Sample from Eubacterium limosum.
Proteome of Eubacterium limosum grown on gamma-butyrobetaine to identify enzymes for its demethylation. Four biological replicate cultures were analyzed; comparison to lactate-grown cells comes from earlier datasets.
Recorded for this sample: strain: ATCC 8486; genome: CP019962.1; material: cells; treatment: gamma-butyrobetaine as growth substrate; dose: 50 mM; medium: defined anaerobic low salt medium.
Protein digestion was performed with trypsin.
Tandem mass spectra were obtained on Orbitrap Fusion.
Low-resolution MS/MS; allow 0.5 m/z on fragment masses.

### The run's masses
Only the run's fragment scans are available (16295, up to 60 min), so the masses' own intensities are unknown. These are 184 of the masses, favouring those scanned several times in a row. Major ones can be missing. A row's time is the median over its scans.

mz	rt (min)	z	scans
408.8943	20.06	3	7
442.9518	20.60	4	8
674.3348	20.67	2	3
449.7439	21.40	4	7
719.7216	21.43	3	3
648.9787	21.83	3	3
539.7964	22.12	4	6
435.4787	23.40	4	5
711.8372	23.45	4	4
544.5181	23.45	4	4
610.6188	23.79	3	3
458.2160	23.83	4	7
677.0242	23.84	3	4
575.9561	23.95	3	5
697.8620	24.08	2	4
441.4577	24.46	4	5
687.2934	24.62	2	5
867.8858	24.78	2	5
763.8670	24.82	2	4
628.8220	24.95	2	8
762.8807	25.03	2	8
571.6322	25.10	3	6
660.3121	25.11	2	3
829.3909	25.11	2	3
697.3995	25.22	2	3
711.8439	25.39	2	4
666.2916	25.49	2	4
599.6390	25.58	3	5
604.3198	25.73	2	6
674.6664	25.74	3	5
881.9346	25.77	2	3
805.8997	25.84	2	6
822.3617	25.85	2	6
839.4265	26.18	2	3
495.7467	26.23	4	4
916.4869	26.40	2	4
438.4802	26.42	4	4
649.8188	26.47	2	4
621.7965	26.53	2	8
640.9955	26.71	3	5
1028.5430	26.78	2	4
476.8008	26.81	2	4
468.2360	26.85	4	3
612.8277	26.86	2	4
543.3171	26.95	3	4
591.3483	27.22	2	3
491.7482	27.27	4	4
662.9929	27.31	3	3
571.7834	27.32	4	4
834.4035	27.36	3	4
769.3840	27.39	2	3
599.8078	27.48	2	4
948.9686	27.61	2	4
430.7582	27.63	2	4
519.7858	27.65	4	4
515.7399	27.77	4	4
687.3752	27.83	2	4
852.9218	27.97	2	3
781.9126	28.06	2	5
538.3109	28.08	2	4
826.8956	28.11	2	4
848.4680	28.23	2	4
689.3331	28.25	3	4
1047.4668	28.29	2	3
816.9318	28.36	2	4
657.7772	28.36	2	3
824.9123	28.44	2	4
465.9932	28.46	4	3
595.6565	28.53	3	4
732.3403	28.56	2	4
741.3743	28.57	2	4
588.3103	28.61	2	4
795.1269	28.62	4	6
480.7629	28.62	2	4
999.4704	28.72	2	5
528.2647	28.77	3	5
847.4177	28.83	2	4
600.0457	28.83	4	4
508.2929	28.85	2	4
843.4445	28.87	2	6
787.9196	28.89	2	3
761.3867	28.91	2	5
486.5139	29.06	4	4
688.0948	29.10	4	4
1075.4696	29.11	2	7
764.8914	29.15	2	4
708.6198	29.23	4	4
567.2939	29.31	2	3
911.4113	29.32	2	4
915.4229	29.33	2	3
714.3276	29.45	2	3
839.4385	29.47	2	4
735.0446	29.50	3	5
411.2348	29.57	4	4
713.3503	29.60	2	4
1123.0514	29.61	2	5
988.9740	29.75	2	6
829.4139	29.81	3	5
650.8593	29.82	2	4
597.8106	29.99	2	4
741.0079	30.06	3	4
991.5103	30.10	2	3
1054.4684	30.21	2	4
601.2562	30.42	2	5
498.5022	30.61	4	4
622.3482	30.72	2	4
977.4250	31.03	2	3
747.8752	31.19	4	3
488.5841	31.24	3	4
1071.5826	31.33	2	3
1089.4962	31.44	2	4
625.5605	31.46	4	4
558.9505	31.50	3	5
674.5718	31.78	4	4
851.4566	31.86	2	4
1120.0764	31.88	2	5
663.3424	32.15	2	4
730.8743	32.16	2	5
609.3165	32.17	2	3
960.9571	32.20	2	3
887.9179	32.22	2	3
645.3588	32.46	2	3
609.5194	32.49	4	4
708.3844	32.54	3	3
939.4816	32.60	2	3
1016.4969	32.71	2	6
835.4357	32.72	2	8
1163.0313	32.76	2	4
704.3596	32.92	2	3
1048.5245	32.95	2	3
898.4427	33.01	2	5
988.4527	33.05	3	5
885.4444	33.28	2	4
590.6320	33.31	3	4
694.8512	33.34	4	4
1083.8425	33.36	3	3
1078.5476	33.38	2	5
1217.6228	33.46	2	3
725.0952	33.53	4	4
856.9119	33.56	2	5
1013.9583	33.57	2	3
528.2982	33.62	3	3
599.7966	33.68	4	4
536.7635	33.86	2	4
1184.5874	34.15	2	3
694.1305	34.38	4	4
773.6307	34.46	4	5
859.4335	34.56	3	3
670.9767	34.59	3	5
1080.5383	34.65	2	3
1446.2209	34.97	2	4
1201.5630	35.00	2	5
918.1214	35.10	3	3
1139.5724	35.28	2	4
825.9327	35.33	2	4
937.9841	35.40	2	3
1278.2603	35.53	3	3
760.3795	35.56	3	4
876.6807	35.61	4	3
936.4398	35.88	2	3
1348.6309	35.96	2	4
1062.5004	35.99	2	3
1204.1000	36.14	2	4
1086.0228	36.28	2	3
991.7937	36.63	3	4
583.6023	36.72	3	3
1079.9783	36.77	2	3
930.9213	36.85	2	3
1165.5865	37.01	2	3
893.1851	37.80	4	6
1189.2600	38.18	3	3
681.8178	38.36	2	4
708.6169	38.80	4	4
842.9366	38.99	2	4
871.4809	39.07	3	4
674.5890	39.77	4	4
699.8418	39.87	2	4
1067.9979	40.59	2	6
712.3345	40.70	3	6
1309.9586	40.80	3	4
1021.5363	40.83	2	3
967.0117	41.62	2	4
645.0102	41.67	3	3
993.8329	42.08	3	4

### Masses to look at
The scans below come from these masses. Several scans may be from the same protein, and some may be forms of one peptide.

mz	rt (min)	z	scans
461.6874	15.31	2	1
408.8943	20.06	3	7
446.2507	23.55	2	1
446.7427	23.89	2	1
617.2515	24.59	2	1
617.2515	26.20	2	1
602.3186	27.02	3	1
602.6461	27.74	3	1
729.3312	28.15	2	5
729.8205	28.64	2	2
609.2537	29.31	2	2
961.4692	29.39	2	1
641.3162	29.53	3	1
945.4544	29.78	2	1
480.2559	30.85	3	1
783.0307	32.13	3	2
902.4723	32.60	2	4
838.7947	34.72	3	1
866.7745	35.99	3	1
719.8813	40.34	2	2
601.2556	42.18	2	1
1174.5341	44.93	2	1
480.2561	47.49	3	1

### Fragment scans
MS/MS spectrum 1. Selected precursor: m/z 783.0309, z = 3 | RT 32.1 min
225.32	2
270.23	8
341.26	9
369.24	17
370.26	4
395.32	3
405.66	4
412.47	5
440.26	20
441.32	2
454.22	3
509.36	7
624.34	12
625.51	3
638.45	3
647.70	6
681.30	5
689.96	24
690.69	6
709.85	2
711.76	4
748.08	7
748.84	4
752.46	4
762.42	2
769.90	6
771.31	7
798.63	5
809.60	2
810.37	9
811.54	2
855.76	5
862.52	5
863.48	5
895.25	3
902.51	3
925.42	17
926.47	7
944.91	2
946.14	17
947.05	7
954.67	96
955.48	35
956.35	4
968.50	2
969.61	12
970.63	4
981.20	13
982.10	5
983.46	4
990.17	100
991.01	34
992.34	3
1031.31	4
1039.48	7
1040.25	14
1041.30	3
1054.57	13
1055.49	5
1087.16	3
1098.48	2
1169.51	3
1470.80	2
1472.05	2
First choice: GLVVAPTNGC[Carbamidomethyl]PNLEDWDGNYR (99%)
Peak annotations:
990.17 → y17(2+)
954.67 → y16(2+)
689.96 → y11(2+)
440.26 → b5
369.24 → b4
925.42 → y7
1054.57 → y8
981.20 → y17-H2O(2+)
624.34 → y5
969.61 → b10
341.26 → a4
810.37 → y6
270.23 → b3
926.47 → y7 13C
1039.48 → y18(2+)
798.63 → y13(2+)
1055.49 → y8 13C
862.52 → b16(2+)
752.46 → b8
970.63 → b10 13C
370.26 → b4 13C
1087.16 → b20(2+)
625.51 → y5 13C
638.45 → b7
811.54 → y6 13C
441.32 → b5 13C
809.60 → b9

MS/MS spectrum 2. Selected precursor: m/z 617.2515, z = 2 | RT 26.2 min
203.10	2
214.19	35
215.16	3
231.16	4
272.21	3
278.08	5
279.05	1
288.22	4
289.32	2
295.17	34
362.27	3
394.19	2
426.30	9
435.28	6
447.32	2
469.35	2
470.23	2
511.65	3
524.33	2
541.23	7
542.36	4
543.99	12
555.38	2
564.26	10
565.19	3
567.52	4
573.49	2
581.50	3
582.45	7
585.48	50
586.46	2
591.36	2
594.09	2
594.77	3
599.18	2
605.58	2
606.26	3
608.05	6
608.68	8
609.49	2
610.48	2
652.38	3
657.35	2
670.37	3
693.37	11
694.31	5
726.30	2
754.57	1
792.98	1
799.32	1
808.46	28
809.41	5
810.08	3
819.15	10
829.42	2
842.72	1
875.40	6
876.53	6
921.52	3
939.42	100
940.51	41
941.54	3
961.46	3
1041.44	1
First choice: FM[Oxidation]MDEEM[Oxidation]LR (99%)
Peak annotations:
939.42 → y7
940.51 → y7 13C
295.17 → b2
808.46 → y6
543.99 → y8(2+)
693.37 → y5
564.26 → y4
426.30 → b3
541.23 → b4
435.28 → y3
809.41 → y6 13C
694.31 → y5 13C
288.22 → y2
565.19 → y4 13C
670.37 → b5
652.38 → b5-H2O
470.23 → y7(2+)
799.32 → b6
1041.44 → b8-H2O

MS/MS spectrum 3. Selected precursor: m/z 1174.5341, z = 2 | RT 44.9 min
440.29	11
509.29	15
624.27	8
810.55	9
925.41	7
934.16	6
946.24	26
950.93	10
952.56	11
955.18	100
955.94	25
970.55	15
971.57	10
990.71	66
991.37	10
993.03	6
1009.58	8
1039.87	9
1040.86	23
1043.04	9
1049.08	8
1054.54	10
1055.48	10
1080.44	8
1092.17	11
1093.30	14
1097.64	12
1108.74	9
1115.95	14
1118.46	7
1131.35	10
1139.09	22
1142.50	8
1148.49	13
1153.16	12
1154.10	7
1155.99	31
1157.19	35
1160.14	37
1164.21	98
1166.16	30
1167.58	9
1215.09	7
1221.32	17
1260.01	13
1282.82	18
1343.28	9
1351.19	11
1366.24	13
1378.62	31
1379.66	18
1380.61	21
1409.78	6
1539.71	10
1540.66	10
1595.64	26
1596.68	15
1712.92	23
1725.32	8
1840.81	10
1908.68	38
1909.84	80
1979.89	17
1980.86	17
Against scan 1, the neutral mass is about 0.98 Da heavier. The peaks in common include that scan's b5, y5, y7 and y8.
First choice: GLVVAPTN[Deamidated]GC[Carbamidomethyl]PNLEDWDGNYR (85%); else GLVVAPTNGC[Carbamidomethyl]PN[Deamidated]LEDWDGNYR (10%)
Peak annotations under the best match:
955.18 → y16(2+)
990.71 → y17(2+)
1908.68 → y16
1378.62 → y11
1595.64 → y13
1379.66 → y11 13C
1979.89 → y17
1980.86 → y17 13C
1596.68 → y13 13C
509.29 → y4
970.55 → b10
952.56 → b10-H2O
440.29 → b5
1054.54 → y8
971.57 → b10 13C
810.55 → b9
1167.58 → y9
624.27 → y5
925.41 → y7

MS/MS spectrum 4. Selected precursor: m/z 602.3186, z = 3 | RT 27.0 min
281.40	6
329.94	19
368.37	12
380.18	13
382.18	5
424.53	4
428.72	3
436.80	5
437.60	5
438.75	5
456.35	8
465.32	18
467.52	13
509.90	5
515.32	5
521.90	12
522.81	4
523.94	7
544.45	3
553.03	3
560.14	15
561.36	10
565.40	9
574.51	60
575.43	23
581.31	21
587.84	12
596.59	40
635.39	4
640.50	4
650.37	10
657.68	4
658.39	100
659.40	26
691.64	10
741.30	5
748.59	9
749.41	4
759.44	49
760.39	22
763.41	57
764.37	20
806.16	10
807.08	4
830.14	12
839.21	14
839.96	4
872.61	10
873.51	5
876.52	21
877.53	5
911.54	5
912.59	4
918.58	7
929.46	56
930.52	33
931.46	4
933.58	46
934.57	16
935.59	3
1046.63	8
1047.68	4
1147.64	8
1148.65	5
First choice: KPM[Oxidation]YNILGITPHNYK (99%)
Peak annotations:
658.39 → y5
574.51 → b10(2+)
763.41 → b6
929.46 → y8
759.44 → y6
933.58 → b8
596.59 → p-H2O(3+)
930.52 → y8 13C
659.40 → y5 13C
760.39 → y6 13C
876.52 → b7
764.37 → b6 13C
329.94 → y5(2+)
465.32 → y8(2+)
934.57 → b8 13C
839.21 → y14(2+)
467.52 → b8(2+)
521.90 → y9(2+)
830.14 → b14(2+) or y14-H2O(2+)
561.36 → y4
872.61 → y7
691.64 → b12(2+)
650.37 → b5
748.59 → b13(2+)
565.40 → b10-H2O(2+)
1046.63 → b9
456.35 → y8-H2O(2+)
1147.64 → b10
523.94 → b9(2+)
911.54 → y8-H2O
877.53 → b7 13C
436.80 → y7(2+)
873.51 → y7 13C
1148.65 → b10 13C
635.39 → y11(2+)
1047.68 → b9 13C

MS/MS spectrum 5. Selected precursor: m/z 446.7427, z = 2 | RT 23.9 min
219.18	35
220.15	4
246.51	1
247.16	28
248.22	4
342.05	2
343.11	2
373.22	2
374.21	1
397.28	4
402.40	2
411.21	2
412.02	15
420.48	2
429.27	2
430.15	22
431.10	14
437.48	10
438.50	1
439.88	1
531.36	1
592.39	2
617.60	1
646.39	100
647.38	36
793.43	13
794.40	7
First choice: VFN[Deamidated]EVGVK (98%)
Peak annotations:
646.39 → y6
219.18 → a2
247.16 → b2
793.43 → y7
437.48 → p-H2O(2+)
794.40 → y7 13C
397.28 → y7(2+)

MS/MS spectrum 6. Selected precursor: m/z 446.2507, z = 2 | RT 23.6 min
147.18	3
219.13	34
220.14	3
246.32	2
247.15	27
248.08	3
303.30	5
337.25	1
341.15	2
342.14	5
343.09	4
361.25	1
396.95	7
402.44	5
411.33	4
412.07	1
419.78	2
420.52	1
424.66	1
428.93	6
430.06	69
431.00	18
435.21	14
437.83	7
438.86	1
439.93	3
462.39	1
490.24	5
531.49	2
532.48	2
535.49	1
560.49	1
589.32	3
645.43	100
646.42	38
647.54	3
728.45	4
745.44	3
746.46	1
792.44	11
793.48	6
First choice: VFNEVGVK (99%)
Peak annotations:
645.43 → y6
219.13 → a2
247.15 → b2
792.44 → y7
396.95 → y7(2+)
793.48 → y7 13C
303.30 → y3
490.24 → b4
402.44 → y4
728.45 → b7-NH3
745.44 → b7
147.18 → y1
589.32 → b5
361.25 → b3
746.46 → b7 13C

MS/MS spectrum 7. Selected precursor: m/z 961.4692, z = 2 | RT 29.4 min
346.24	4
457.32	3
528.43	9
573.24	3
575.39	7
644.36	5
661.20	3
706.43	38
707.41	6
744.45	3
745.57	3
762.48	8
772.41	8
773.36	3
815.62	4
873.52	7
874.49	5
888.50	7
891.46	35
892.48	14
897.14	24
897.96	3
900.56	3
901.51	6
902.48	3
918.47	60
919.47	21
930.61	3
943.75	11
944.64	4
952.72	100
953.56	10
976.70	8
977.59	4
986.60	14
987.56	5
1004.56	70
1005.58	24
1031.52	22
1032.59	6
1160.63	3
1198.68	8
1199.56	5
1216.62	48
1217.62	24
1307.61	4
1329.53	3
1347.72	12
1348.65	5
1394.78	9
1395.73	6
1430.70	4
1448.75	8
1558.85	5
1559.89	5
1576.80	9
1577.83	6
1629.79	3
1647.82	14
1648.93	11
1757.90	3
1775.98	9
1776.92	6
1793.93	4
First choice: ERIESFELPDMTQAQK (99%)
Peak annotations:
952.72 → p-H2O(2+)
1004.56 → b8
918.47 → y8
1216.62 → b10
706.43 → y6
891.46 → b7
1005.58 → b8 13C
897.14 → y15(2+)
1217.62 → b10 13C
1031.52 → y9
919.47 → y8 13C
892.48 → b7 13C
986.60 → b8-H2O
1647.82 → b14
1347.72 → b11
1648.93 → b14 13C
1394.78 → y12
1576.80 → b13
1775.98 → b15 or y15-NH3
528.43 → b4
1198.68 → b10-H2O
762.48 → b6
1448.75 → b12
873.52 → b7-H2O
575.39 → y5
707.41 → y6 13C
901.51 → y8-NH3
1395.73 → y12 13C
1577.83 → b13 13C
1032.59 → y9 13C
1558.85 → b13-H2O
1348.65 → b11 13C
1430.70 → b12-H2O
1307.61 → y11
346.24 → y3
1160.63 → y10
744.45 → b6-H2O
900.56 → y8-H2O
457.32 → y4-NH3
1629.79 → b14-H2O
1757.90 → b15-H2O
902.48 → y8-NH3 13C

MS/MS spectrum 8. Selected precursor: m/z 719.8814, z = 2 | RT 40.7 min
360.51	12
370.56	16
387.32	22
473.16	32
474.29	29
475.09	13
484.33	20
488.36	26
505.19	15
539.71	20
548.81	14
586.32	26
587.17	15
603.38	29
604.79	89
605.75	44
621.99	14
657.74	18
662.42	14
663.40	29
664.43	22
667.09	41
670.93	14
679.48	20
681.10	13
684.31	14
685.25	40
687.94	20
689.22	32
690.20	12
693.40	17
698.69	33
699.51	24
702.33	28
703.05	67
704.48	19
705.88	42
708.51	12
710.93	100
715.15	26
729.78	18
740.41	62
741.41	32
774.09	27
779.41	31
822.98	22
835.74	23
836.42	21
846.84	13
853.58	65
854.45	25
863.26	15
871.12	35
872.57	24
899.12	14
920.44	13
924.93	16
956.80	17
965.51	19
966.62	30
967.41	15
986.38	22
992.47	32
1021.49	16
First choice: DDIELIHESVLR (99%)
Peak annotations:
710.93 → p-H2O(2+)
604.79 → y10(2+)
853.58 → y7
740.41 → y6
741.41 → y6 13C
473.16 → b4
966.62 → y8
603.38 → y5
586.32 → b5
854.45 → y7 13C
387.32 → y3
836.42 → b7
965.51 → b8
662.42 → y11(2+)

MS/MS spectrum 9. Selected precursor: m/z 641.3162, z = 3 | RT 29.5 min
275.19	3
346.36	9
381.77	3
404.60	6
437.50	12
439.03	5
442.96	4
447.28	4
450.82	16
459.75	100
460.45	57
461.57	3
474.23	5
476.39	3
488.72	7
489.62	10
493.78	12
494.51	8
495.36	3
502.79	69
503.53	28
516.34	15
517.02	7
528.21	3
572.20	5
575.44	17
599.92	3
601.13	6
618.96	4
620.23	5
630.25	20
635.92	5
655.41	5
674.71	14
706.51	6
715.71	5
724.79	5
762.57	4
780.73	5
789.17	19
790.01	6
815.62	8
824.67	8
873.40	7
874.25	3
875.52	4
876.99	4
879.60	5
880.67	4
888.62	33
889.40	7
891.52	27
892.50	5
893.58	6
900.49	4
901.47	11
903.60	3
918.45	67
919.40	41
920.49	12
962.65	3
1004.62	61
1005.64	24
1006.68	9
The same neutral mass as scan 7, at another charge and at about the same time. Recurring here: that scan's b7, b8, y3, y5, y6 and y8.
First choice: ERIESFELPDMTQAQK (99%)
Peak annotations:
459.75 → y8(2+)
502.79 → b8(2+)
918.45 → y8
1004.62 → b8
919.40 → y8 13C
888.62 → b15(2+)
891.52 → b7
1005.64 → b8 13C
789.17 → b13(2+)
575.44 → y5
450.82 → y8-H2O(2+)
516.34 → y9(2+)
674.71 → b11(2+)
493.78 → b8-H2O(2+)
901.47 → y8-NH3
346.36 → y3
824.67 → b14(2+)
706.51 → y6
892.50 → b7 13C
900.49 → y8-H2O
381.77 → b6(2+)
275.19 → y2

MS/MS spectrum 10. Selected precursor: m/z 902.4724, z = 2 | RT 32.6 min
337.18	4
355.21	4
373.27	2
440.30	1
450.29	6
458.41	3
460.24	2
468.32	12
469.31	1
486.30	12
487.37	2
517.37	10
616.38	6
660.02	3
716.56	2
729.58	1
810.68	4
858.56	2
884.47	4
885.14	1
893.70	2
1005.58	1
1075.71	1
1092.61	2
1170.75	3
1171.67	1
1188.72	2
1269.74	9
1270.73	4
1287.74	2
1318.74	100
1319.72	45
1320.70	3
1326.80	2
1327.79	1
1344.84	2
First choice: ALSTIPESFEIVGPESK (99%)
Peak annotations:
1318.74 → y12
1319.72 → y12 13C
468.32 → b5-H2O
486.30 → b5
517.37 → y5
1269.74 → b12-H2O
616.38 → y6
810.68 → y15(2+)
355.21 → b4-H2O
660.02 → y12(2+)
458.41 → a5
1170.75 → b11-H2O
460.24 → y4
1092.61 → y10
1326.80 → b13-H2O
1287.74 → b12
1188.72 → b11
373.27 → b4
1344.84 → b13
487.37 → b5 13C
469.31 → b5-H2O 13C
1327.79 → b13-H2O 13C

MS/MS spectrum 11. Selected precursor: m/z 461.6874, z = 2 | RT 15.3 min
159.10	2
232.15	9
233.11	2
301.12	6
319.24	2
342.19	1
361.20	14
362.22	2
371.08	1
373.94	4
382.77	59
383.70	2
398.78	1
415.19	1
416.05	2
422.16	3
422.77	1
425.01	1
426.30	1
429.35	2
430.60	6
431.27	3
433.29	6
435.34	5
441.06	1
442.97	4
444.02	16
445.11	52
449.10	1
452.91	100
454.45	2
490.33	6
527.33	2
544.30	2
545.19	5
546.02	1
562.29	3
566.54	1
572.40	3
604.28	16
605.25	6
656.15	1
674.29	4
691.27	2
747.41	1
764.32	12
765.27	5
First choice: GTC[Carbamidomethyl]NEEGR (99%)
Peak annotations:
452.91 → p-H2O(2+)
382.77 → y6(2+)
604.28 → y5
361.20 → y3
764.32 → y6
232.15 → y2
301.12 → b3-H2O
605.25 → y5 13C
490.33 → y4
765.27 → y6 13C
545.19 → b5-NH3
674.29 → b6-NH3
562.29 → b5
319.24 → b3
362.22 → y3 13C
546.02 → b5-NH3 13C

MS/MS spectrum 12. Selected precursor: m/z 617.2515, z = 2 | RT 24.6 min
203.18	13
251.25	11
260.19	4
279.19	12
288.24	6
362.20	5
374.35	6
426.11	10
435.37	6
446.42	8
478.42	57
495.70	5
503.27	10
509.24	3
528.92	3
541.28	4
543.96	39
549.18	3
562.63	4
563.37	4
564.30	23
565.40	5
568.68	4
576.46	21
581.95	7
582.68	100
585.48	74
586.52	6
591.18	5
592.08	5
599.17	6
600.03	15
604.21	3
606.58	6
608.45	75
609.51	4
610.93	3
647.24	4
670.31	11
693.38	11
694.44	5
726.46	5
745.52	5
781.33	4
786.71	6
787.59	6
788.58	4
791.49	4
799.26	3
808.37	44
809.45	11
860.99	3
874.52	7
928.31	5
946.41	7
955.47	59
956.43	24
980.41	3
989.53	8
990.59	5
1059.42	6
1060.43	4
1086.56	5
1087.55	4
The same precursor as scan 2, but 2 min earlier. A modification may sit on another residue here, which would move the fragments between the two sites. The peaks in common include that scan's b5, b6, y2, y3, y4, y5, y6 and y8(2+).
First choice: FMM[Oxidation]DEEM[Oxidation]LR (99%)
Peak annotations:
608.45 → p-H2O(2+)
955.47 → y7
478.42 → y7(2+)
808.37 → y6
543.96 → y8(2+)
956.43 → y7 13C
564.30 → y4
279.19 → b2
693.38 → y5
670.31 → b5
809.45 → y6 13C
251.25 → a2
426.11 → b3
946.41 → b7
435.37 → y3
1059.42 → b8
288.24 → y2
1086.56 → y8
565.40 → y4 13C
694.44 → y5 13C
928.31 → b7-H2O
1087.55 → y8 13C
781.33 → b6-H2O
541.28 → b4
1060.43 → b8 13C
799.26 → b6

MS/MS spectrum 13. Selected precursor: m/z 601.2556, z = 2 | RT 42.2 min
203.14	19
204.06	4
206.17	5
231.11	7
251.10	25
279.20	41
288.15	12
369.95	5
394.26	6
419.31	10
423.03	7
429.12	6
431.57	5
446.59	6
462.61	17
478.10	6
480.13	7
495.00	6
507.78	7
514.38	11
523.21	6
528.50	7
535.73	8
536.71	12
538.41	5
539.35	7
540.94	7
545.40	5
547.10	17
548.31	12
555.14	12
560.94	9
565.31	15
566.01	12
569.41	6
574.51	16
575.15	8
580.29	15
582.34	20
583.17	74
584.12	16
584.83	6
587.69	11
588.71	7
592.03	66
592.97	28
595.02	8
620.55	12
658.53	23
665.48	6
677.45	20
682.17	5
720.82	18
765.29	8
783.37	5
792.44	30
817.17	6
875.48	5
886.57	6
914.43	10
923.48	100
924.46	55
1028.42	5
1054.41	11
Relative to scan 12, this peptide measures about 31.99 Da lighter. Shared peaks include scan 12's b2 and y2. Shifted by that mass: that scan's b7 to 914.43, y7 to 923.48, y8 to 1054.41.
First choice: FMMDEEMLR (99%)
Peak annotations:
923.48 → y7
592.03 → p-H2O(2+)
924.46 → y7 13C
279.20 → b2
792.44 → y6
251.10 → a2
677.45 → y5
548.31 → y4
288.15 → y2
1054.41 → y8
419.31 → y3
914.43 → b7
765.29 → b6-H2O
783.37 → b6

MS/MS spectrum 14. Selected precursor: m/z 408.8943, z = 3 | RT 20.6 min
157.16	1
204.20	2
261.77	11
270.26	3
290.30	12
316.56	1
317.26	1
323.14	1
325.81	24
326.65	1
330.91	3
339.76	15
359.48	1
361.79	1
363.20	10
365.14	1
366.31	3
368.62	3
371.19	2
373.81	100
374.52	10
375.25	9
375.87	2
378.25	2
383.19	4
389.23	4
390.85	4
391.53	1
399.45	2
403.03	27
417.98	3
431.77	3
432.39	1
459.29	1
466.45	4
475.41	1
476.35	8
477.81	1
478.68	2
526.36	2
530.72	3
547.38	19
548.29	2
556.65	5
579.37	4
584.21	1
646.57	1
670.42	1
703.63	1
First choice: RLHDGVAISEK (99%)
Peak annotations:
403.03 → p-H2O(3+)
547.38 → y5
339.76 → b6(2+)
290.30 → b5(2+)
261.77 → b4(2+)
363.20 → y3
375.25 → b7(2+)
476.35 → y4
579.37 → b5
466.45 → b9-H2O(2+)
389.23 → b3-H2O
431.77 → b8(2+)
270.26 → b2
366.31 → b7-H2O(2+)
548.29 → y5 13C
204.20 → b3(2+)

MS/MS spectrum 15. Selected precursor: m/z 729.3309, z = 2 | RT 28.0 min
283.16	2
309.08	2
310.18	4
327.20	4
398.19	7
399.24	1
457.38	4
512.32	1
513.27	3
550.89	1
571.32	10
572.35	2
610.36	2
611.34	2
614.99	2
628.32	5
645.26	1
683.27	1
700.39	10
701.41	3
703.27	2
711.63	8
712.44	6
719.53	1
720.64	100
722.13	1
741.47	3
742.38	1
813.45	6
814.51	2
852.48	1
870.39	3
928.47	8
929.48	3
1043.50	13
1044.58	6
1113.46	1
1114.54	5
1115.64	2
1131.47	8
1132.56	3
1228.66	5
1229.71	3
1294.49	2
First choice: QTNADDLENFYK (99%)
Peak annotations:
720.64 → p-H2O(2+)
1043.50 → y8
571.32 → y4
700.39 → y5
928.47 → y7
1131.47 → b10-NH3
398.19 → b4-NH3
813.45 → y6
1044.58 → y8 13C
628.32 → b6-NH3
1228.66 → y10
1114.54 → y9
457.38 → y3
327.20 → b3-NH3
310.18 → y2
701.41 → y5 13C
741.47 → b7-NH3
1229.71 → y10 13C
1132.56 → b10-NH3 13C
870.39 → b8-NH3
929.48 → y7 13C
513.27 → b5-NH3
1294.49 → b11-NH3
814.51 → y6 13C
1115.64 → y9 13C
572.35 → y4 13C
742.38 → b7-NH3 13C
399.24 → b4-NH3 13C
645.26 → b6

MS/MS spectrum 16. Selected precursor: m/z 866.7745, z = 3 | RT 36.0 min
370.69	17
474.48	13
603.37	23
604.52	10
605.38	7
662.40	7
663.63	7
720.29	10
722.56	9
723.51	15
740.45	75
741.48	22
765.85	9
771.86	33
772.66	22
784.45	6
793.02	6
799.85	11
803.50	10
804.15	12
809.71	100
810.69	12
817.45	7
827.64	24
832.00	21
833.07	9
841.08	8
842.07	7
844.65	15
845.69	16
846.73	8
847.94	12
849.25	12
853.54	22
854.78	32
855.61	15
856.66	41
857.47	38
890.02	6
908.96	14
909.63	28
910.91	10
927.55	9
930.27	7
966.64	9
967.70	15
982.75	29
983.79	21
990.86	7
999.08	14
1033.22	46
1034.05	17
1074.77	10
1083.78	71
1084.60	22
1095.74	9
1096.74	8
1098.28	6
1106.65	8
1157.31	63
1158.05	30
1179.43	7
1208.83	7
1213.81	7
Compared with scan 8, the neutral mass is about 1159.55 Da heavier. Recurring here: that scan's y5, y6, y7, y8 and y11(2+).
First choice: GN[Deamidated]LFTTFYSKDDIELIHESVLR (85%); else none of these (15%)
Peak annotations:
809.71 → y20(3+)
740.45 → y6
1083.78 → y18(2+)
1157.31 → y19(2+)
1033.22 → y17(2+)
771.86 → y19(3+)
982.75 → y16(2+)
827.64 → y14(2+)
603.37 → y5
853.54 → y7
741.48 → y6 13C
723.51 → y6-NH3
908.96 → y15(2+)
474.48 → y4
847.94 → y21(3+)
720.29 → y12(2+)
604.52 → y5 13C
1074.77 → y18-H2O(2+)
966.64 → y8
1095.74 → y9
927.55 → b8-H2O
1096.74 → y9 13C
1106.65 → b19(2+)
930.27 → b16(2+)
1208.83 → y10
1213.81 → y20(2+)
662.40 → y11(2+)

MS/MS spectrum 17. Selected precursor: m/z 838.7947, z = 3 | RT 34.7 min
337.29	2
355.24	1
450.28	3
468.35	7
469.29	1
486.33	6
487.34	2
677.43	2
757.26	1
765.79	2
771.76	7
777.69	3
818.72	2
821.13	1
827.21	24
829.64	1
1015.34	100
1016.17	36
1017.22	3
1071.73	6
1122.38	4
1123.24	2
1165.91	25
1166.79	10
Relative to scan 10, the neutral mass is about 710.43 Da heavier. Shared peaks include scan 10's b5. Shifted by that mass, divided by the ion's charge: scan 10's y12(2+) to 1015.34 (y19(2+) here), y15(2+) to 1165.91 (y22(2+) here).
First choice: ALSTIPESFEIVGPESKLEIGIGK (60%); else none of these (40%)
Peak annotations:
1015.34 → y19(2+)
1165.91 → y22(2+)
468.35 → b5-H2O
486.33 → b5
1122.38 → y21(2+)
677.43 → y19(3+)

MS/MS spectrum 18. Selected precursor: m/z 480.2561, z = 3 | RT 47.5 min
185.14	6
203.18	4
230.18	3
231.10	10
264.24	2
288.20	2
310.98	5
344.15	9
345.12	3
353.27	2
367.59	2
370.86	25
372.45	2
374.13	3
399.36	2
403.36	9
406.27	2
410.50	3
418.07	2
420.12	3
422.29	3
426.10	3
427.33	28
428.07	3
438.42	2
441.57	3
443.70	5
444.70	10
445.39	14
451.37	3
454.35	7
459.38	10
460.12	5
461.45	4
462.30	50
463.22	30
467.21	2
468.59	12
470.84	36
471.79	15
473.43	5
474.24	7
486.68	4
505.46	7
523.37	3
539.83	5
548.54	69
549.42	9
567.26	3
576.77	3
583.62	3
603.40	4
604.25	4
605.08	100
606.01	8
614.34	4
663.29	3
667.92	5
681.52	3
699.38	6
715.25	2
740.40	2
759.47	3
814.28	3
The same neutral mass as scan 8, at another charge, but 7 min later. The peaks in common include scan 8's y5, y6 and y10(2+).
First choice: DDIELIHESVLR (99%)
Peak annotations:
605.08 → y10(2+)
548.54 → y9(2+)
427.33 → y7(2+)
370.86 → y6(2+)
231.10 → b2
344.15 → b3
699.38 → b6
603.40 → y5
740.40 → y6
288.20 → y2

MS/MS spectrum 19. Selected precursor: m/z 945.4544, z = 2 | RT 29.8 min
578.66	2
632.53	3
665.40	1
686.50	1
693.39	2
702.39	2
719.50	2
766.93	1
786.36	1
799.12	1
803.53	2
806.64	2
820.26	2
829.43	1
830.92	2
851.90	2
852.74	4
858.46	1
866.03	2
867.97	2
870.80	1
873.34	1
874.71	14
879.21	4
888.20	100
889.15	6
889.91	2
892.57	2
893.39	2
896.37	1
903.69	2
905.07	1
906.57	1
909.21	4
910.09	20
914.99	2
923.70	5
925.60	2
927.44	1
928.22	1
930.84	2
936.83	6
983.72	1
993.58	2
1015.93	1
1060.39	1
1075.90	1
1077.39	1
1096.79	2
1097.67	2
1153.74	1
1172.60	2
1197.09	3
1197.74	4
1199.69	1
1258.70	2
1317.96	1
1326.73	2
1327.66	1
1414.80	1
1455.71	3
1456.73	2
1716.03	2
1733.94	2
First choice: DYREETYLTSPVFNR (99%)
Peak annotations:
888.20 → y14(2+)
1197.74 → y10
879.21 → y14-H2O(2+)
632.53 → y5
1455.71 → y12
719.50 → y6
806.64 → y13(2+)
1456.73 → y12 13C
803.53 → y7-NH3

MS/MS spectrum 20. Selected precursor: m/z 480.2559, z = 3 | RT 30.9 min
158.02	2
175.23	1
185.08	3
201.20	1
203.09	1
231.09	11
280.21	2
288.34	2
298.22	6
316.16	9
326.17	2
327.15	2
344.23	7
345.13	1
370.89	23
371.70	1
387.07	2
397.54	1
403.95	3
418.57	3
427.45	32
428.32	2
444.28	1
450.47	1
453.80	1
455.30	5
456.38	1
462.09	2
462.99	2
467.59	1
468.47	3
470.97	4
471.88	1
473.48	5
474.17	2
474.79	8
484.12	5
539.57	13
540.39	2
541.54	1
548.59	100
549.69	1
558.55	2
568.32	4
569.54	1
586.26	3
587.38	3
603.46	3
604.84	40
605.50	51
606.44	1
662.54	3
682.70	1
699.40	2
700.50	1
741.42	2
The same precursor as scan 18, but 17 min earlier. Recurring here: scan 18's b2, b3, y5, y6(2+), y7(2+), y9(2+) and y10(2+).
First choice: DDIELIHESVLR (99%)
Peak annotations:
548.59 → y9(2+)
604.84 → y10(2+)
427.45 → y7(2+)
370.89 → y6(2+)
539.57 → y9-H2O(2+)
231.09 → b2
316.16 → a3
344.23 → b3
455.30 → b4-H2O
484.12 → y8(2+)
568.32 → b5-H2O
662.54 → y11(2+)
603.46 → y5
586.26 → b5
326.17 → b3-H2O
456.38 → b4-H2O 13C

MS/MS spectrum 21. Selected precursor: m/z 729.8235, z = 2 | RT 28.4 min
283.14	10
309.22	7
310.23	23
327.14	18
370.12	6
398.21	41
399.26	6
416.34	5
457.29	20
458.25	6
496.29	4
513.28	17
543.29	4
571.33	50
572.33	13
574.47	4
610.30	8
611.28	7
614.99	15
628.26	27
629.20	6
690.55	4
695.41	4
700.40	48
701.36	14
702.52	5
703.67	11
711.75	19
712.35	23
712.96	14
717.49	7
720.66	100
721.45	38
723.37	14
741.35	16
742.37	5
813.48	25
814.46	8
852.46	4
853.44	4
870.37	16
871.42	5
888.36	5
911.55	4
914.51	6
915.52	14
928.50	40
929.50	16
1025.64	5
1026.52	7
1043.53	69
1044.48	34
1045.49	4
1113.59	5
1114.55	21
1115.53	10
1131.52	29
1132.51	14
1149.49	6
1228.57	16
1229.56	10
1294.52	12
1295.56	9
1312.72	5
Relative to scan 15, the neutral mass is about 0.99 Da heavier. The peaks in common include scan 15's y3, y4, y5, y6, y7, y8, y9 and y10.
First choice: Q[Deamidated]TNADDLENFYK (85%); else QTN[Deamidated]ADDLENFYK (10%)
Peak annotations under the best match:
720.66 → p-H2O(2+)
1043.53 → y8
571.33 → y4
700.40 → y5
398.21 → b4-H2O
928.50 → y7
1044.48 → y8 13C
1131.52 → b10-H2O
628.26 → b6-H2O
813.48 → y6
310.23 → y2
1114.55 → y9
457.29 → y3
327.14 → b3-H2O
513.28 → b5-H2O
929.50 → y7 13C
741.35 → b7-H2O
870.37 → b8-H2O
1228.57 → y10
614.99 → y10(2+)
701.36 → y5 13C
572.33 → y4 13C
1294.52 → b11-H2O
1115.53 → y9 13C
1229.56 → y10 13C
814.46 → y6 13C
1026.52 → y8-NH3
1149.49 → b10
458.25 → y3 13C
888.36 → b8
1025.64 → y8-H2O
416.34 → b4
911.55 → y7-NH3

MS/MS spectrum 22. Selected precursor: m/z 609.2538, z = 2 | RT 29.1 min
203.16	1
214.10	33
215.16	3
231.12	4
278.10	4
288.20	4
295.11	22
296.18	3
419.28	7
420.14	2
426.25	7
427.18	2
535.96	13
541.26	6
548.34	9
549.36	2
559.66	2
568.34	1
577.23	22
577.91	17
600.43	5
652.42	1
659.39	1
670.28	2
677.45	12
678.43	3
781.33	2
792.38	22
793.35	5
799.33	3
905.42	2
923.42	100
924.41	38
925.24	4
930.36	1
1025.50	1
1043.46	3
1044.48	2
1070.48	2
Relative to scan 2, the neutral mass is about 16.00 Da lighter. Recurring here: that scan's b2, b3, b4, b5, b6 and y2. Shifted by that mass: that scan's y3 to 419.28, y4 to 548.34, y5 to 677.45, y6 to 792.38, y7 to 923.42.
First choice: FM[Oxidation]MDEEMLR (99%)
Peak annotations:
923.42 → y7
924.41 → y7 13C
792.38 → y6
295.11 → b2
535.96 → y8(2+)
677.45 → y5
548.34 → y4
419.28 → y3
426.25 → b3
541.26 → b4
793.35 → y6 13C
600.43 → p-H2O(2+)
288.20 → y2
278.10 → b2-NH3
678.43 → y5 13C
1043.46 → b8
799.33 → b6
670.28 → b5
905.42 → y7-H2O
1044.48 → b8 13C
549.36 → y4 13C
781.33 → b6-H2O
420.14 → y3 13C
427.18 → b3 13C
930.36 → b7
659.39 → y5-H2O

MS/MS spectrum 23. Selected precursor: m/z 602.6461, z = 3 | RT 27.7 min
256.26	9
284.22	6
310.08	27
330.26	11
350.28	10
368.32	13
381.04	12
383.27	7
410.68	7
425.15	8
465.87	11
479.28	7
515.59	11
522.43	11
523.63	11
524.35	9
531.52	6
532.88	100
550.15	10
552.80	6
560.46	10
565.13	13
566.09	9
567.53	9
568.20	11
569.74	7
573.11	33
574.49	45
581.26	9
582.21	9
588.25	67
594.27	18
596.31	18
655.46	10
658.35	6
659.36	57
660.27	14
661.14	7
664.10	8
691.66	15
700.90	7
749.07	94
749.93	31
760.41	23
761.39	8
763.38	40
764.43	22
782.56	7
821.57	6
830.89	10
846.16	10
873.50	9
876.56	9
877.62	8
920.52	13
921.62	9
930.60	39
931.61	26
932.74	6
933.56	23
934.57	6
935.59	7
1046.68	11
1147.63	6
Against scan 4, the neutral mass is about 0.98 Da heavier. Recurring here: that scan's b7, b8, b9, b10, b10(2+), b12(2+), b13(2+) and y5(2+).
First choice: KPM[Oxidation]YNILGITPHN[Deamidated]YK (98%)
Peak annotations:
749.07 → b13(2+)
659.36 → y5
574.49 → b10(2+)
763.38 → b6
930.60 → y8
310.08 → y2
931.61 → y8 13C
760.41 → y6
933.56 → b8
764.43 → b6 13C
691.66 → b12(2+)
660.27 → y5 13C
330.26 → y5(2+)
522.43 → y9(2+)
465.87 → y8(2+)
1046.68 → b9
876.56 → b7
873.50 → y7
425.15 → y3
761.39 → y6 13C
1147.63 → b10
821.57 → b14-H2O(2+)
934.57 → b8 13C

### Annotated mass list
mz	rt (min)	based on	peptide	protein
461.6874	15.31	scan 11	GTC[Carbamidomethyl]NEEGR	Trimethylamine methyltransferase (A0AAC9QRJ9)
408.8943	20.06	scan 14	RLHDGVAISEK	Trimethylamine methyltransferase (A0AAC9QRJ9)
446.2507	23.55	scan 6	VFNEVGVK	Trimethylamine methyltransferase (A0AAC9QRJ9)
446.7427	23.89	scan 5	VFN[Deamidated]EVGVK	Trimethylamine methyltransferase (A0AAC9QRJ9)
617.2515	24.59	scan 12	FMM[Oxidation]DEEM[Oxidation]LR	Trimethylamine methyltransferase (A0AAC9QRJ9)
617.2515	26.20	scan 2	FM[Oxidation]MDEEM[Oxidation]LR	Trimethylamine methyltransferase (A0AAC9QRJ9)
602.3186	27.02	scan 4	KPM[Oxidation]YNILGITPHNYK	Trimethylamine methyltransferase (A0AAC9QRJ9)
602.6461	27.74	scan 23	KPM[Oxidation]YNILGITPHN[Deamidated]YK	Trimethylamine methyltransferase (A0AAC9QRJ9)
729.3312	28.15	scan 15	QTNADDLENFYK	Trimethylamine methyltransferase (A0AAC9QRJ9)
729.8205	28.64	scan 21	Q[Deamidated]TNADDLENFYK (site uncertain)	Trimethylamine methyltransferase (A0AAC9QRJ9)
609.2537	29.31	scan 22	FM[Oxidation]MDEEMLR	Trimethylamine methyltransferase (A0AAC9QRJ9)
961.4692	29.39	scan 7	ERIESFELPDMTQAQK	Trimethylamine methyltransferase (A0AAC9QRJ9)
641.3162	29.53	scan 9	ERIESFELPDMTQAQK	Trimethylamine methyltransferase (A0AAC9QRJ9)
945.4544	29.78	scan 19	DYREETYLTSPVFNR	Trimethylamine methyltransferase (A0AAC9QRJ9)
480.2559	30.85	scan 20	DDIELIHESVLR	Trimethylamine methyltransferase (A0AAC9QRJ9)
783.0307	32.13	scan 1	GLVVAPTNGC[Carbamidomethyl]PNLEDWDGNYR	Trimethylamine methyltransferase (A0AAC9QRJ9)
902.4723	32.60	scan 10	ALSTIPESFEIVGPESK	Trimethylamine methyltransferase (A0AAC9QRJ9)
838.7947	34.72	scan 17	ALSTIPESFEIVGPESKLEIGIGK (uncertain)	Trimethylamine methyltransferase (A0AAC9QRJ9), if the peptide is right
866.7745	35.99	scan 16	GN[Deamidated]LFTTFYSKDDIELIHESVLR	Trimethylamine methyltransferase (A0AAC9QRJ9)
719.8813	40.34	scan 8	DDIELIHESVLR	Trimethylamine methyltransferase (A0AAC9QRJ9)
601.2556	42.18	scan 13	FMMDEEMLR	Trimethylamine methyltransferase (A0AAC9QRJ9)
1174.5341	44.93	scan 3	GLVVAPTN[Deamidated]GC[Carbamidomethyl]PNLEDWDGNYR (site uncertain)	Trimethylamine methyltransferase (A0AAC9QRJ9)
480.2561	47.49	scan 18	DDIELIHESVLR	Trimethylamine methyltransferase (A0AAC9QRJ9)

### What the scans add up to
- Scans 1, 2, 3, 4, 5, 6, 7, 8, 9, 10, 11, 12, 13, 14, 15, 16, 18, 19, 20, 21, 22 and 23: 12 peptides of Trimethylamine methyltransferase (B2M23_02255, A0AAC9QRJ9). These scans cover residues 4-33, 65-81, 89-121, 163-177, 371-379, 383-393, 417-439 and 455-470 of its 484 residues. Scan 17 may belong here too.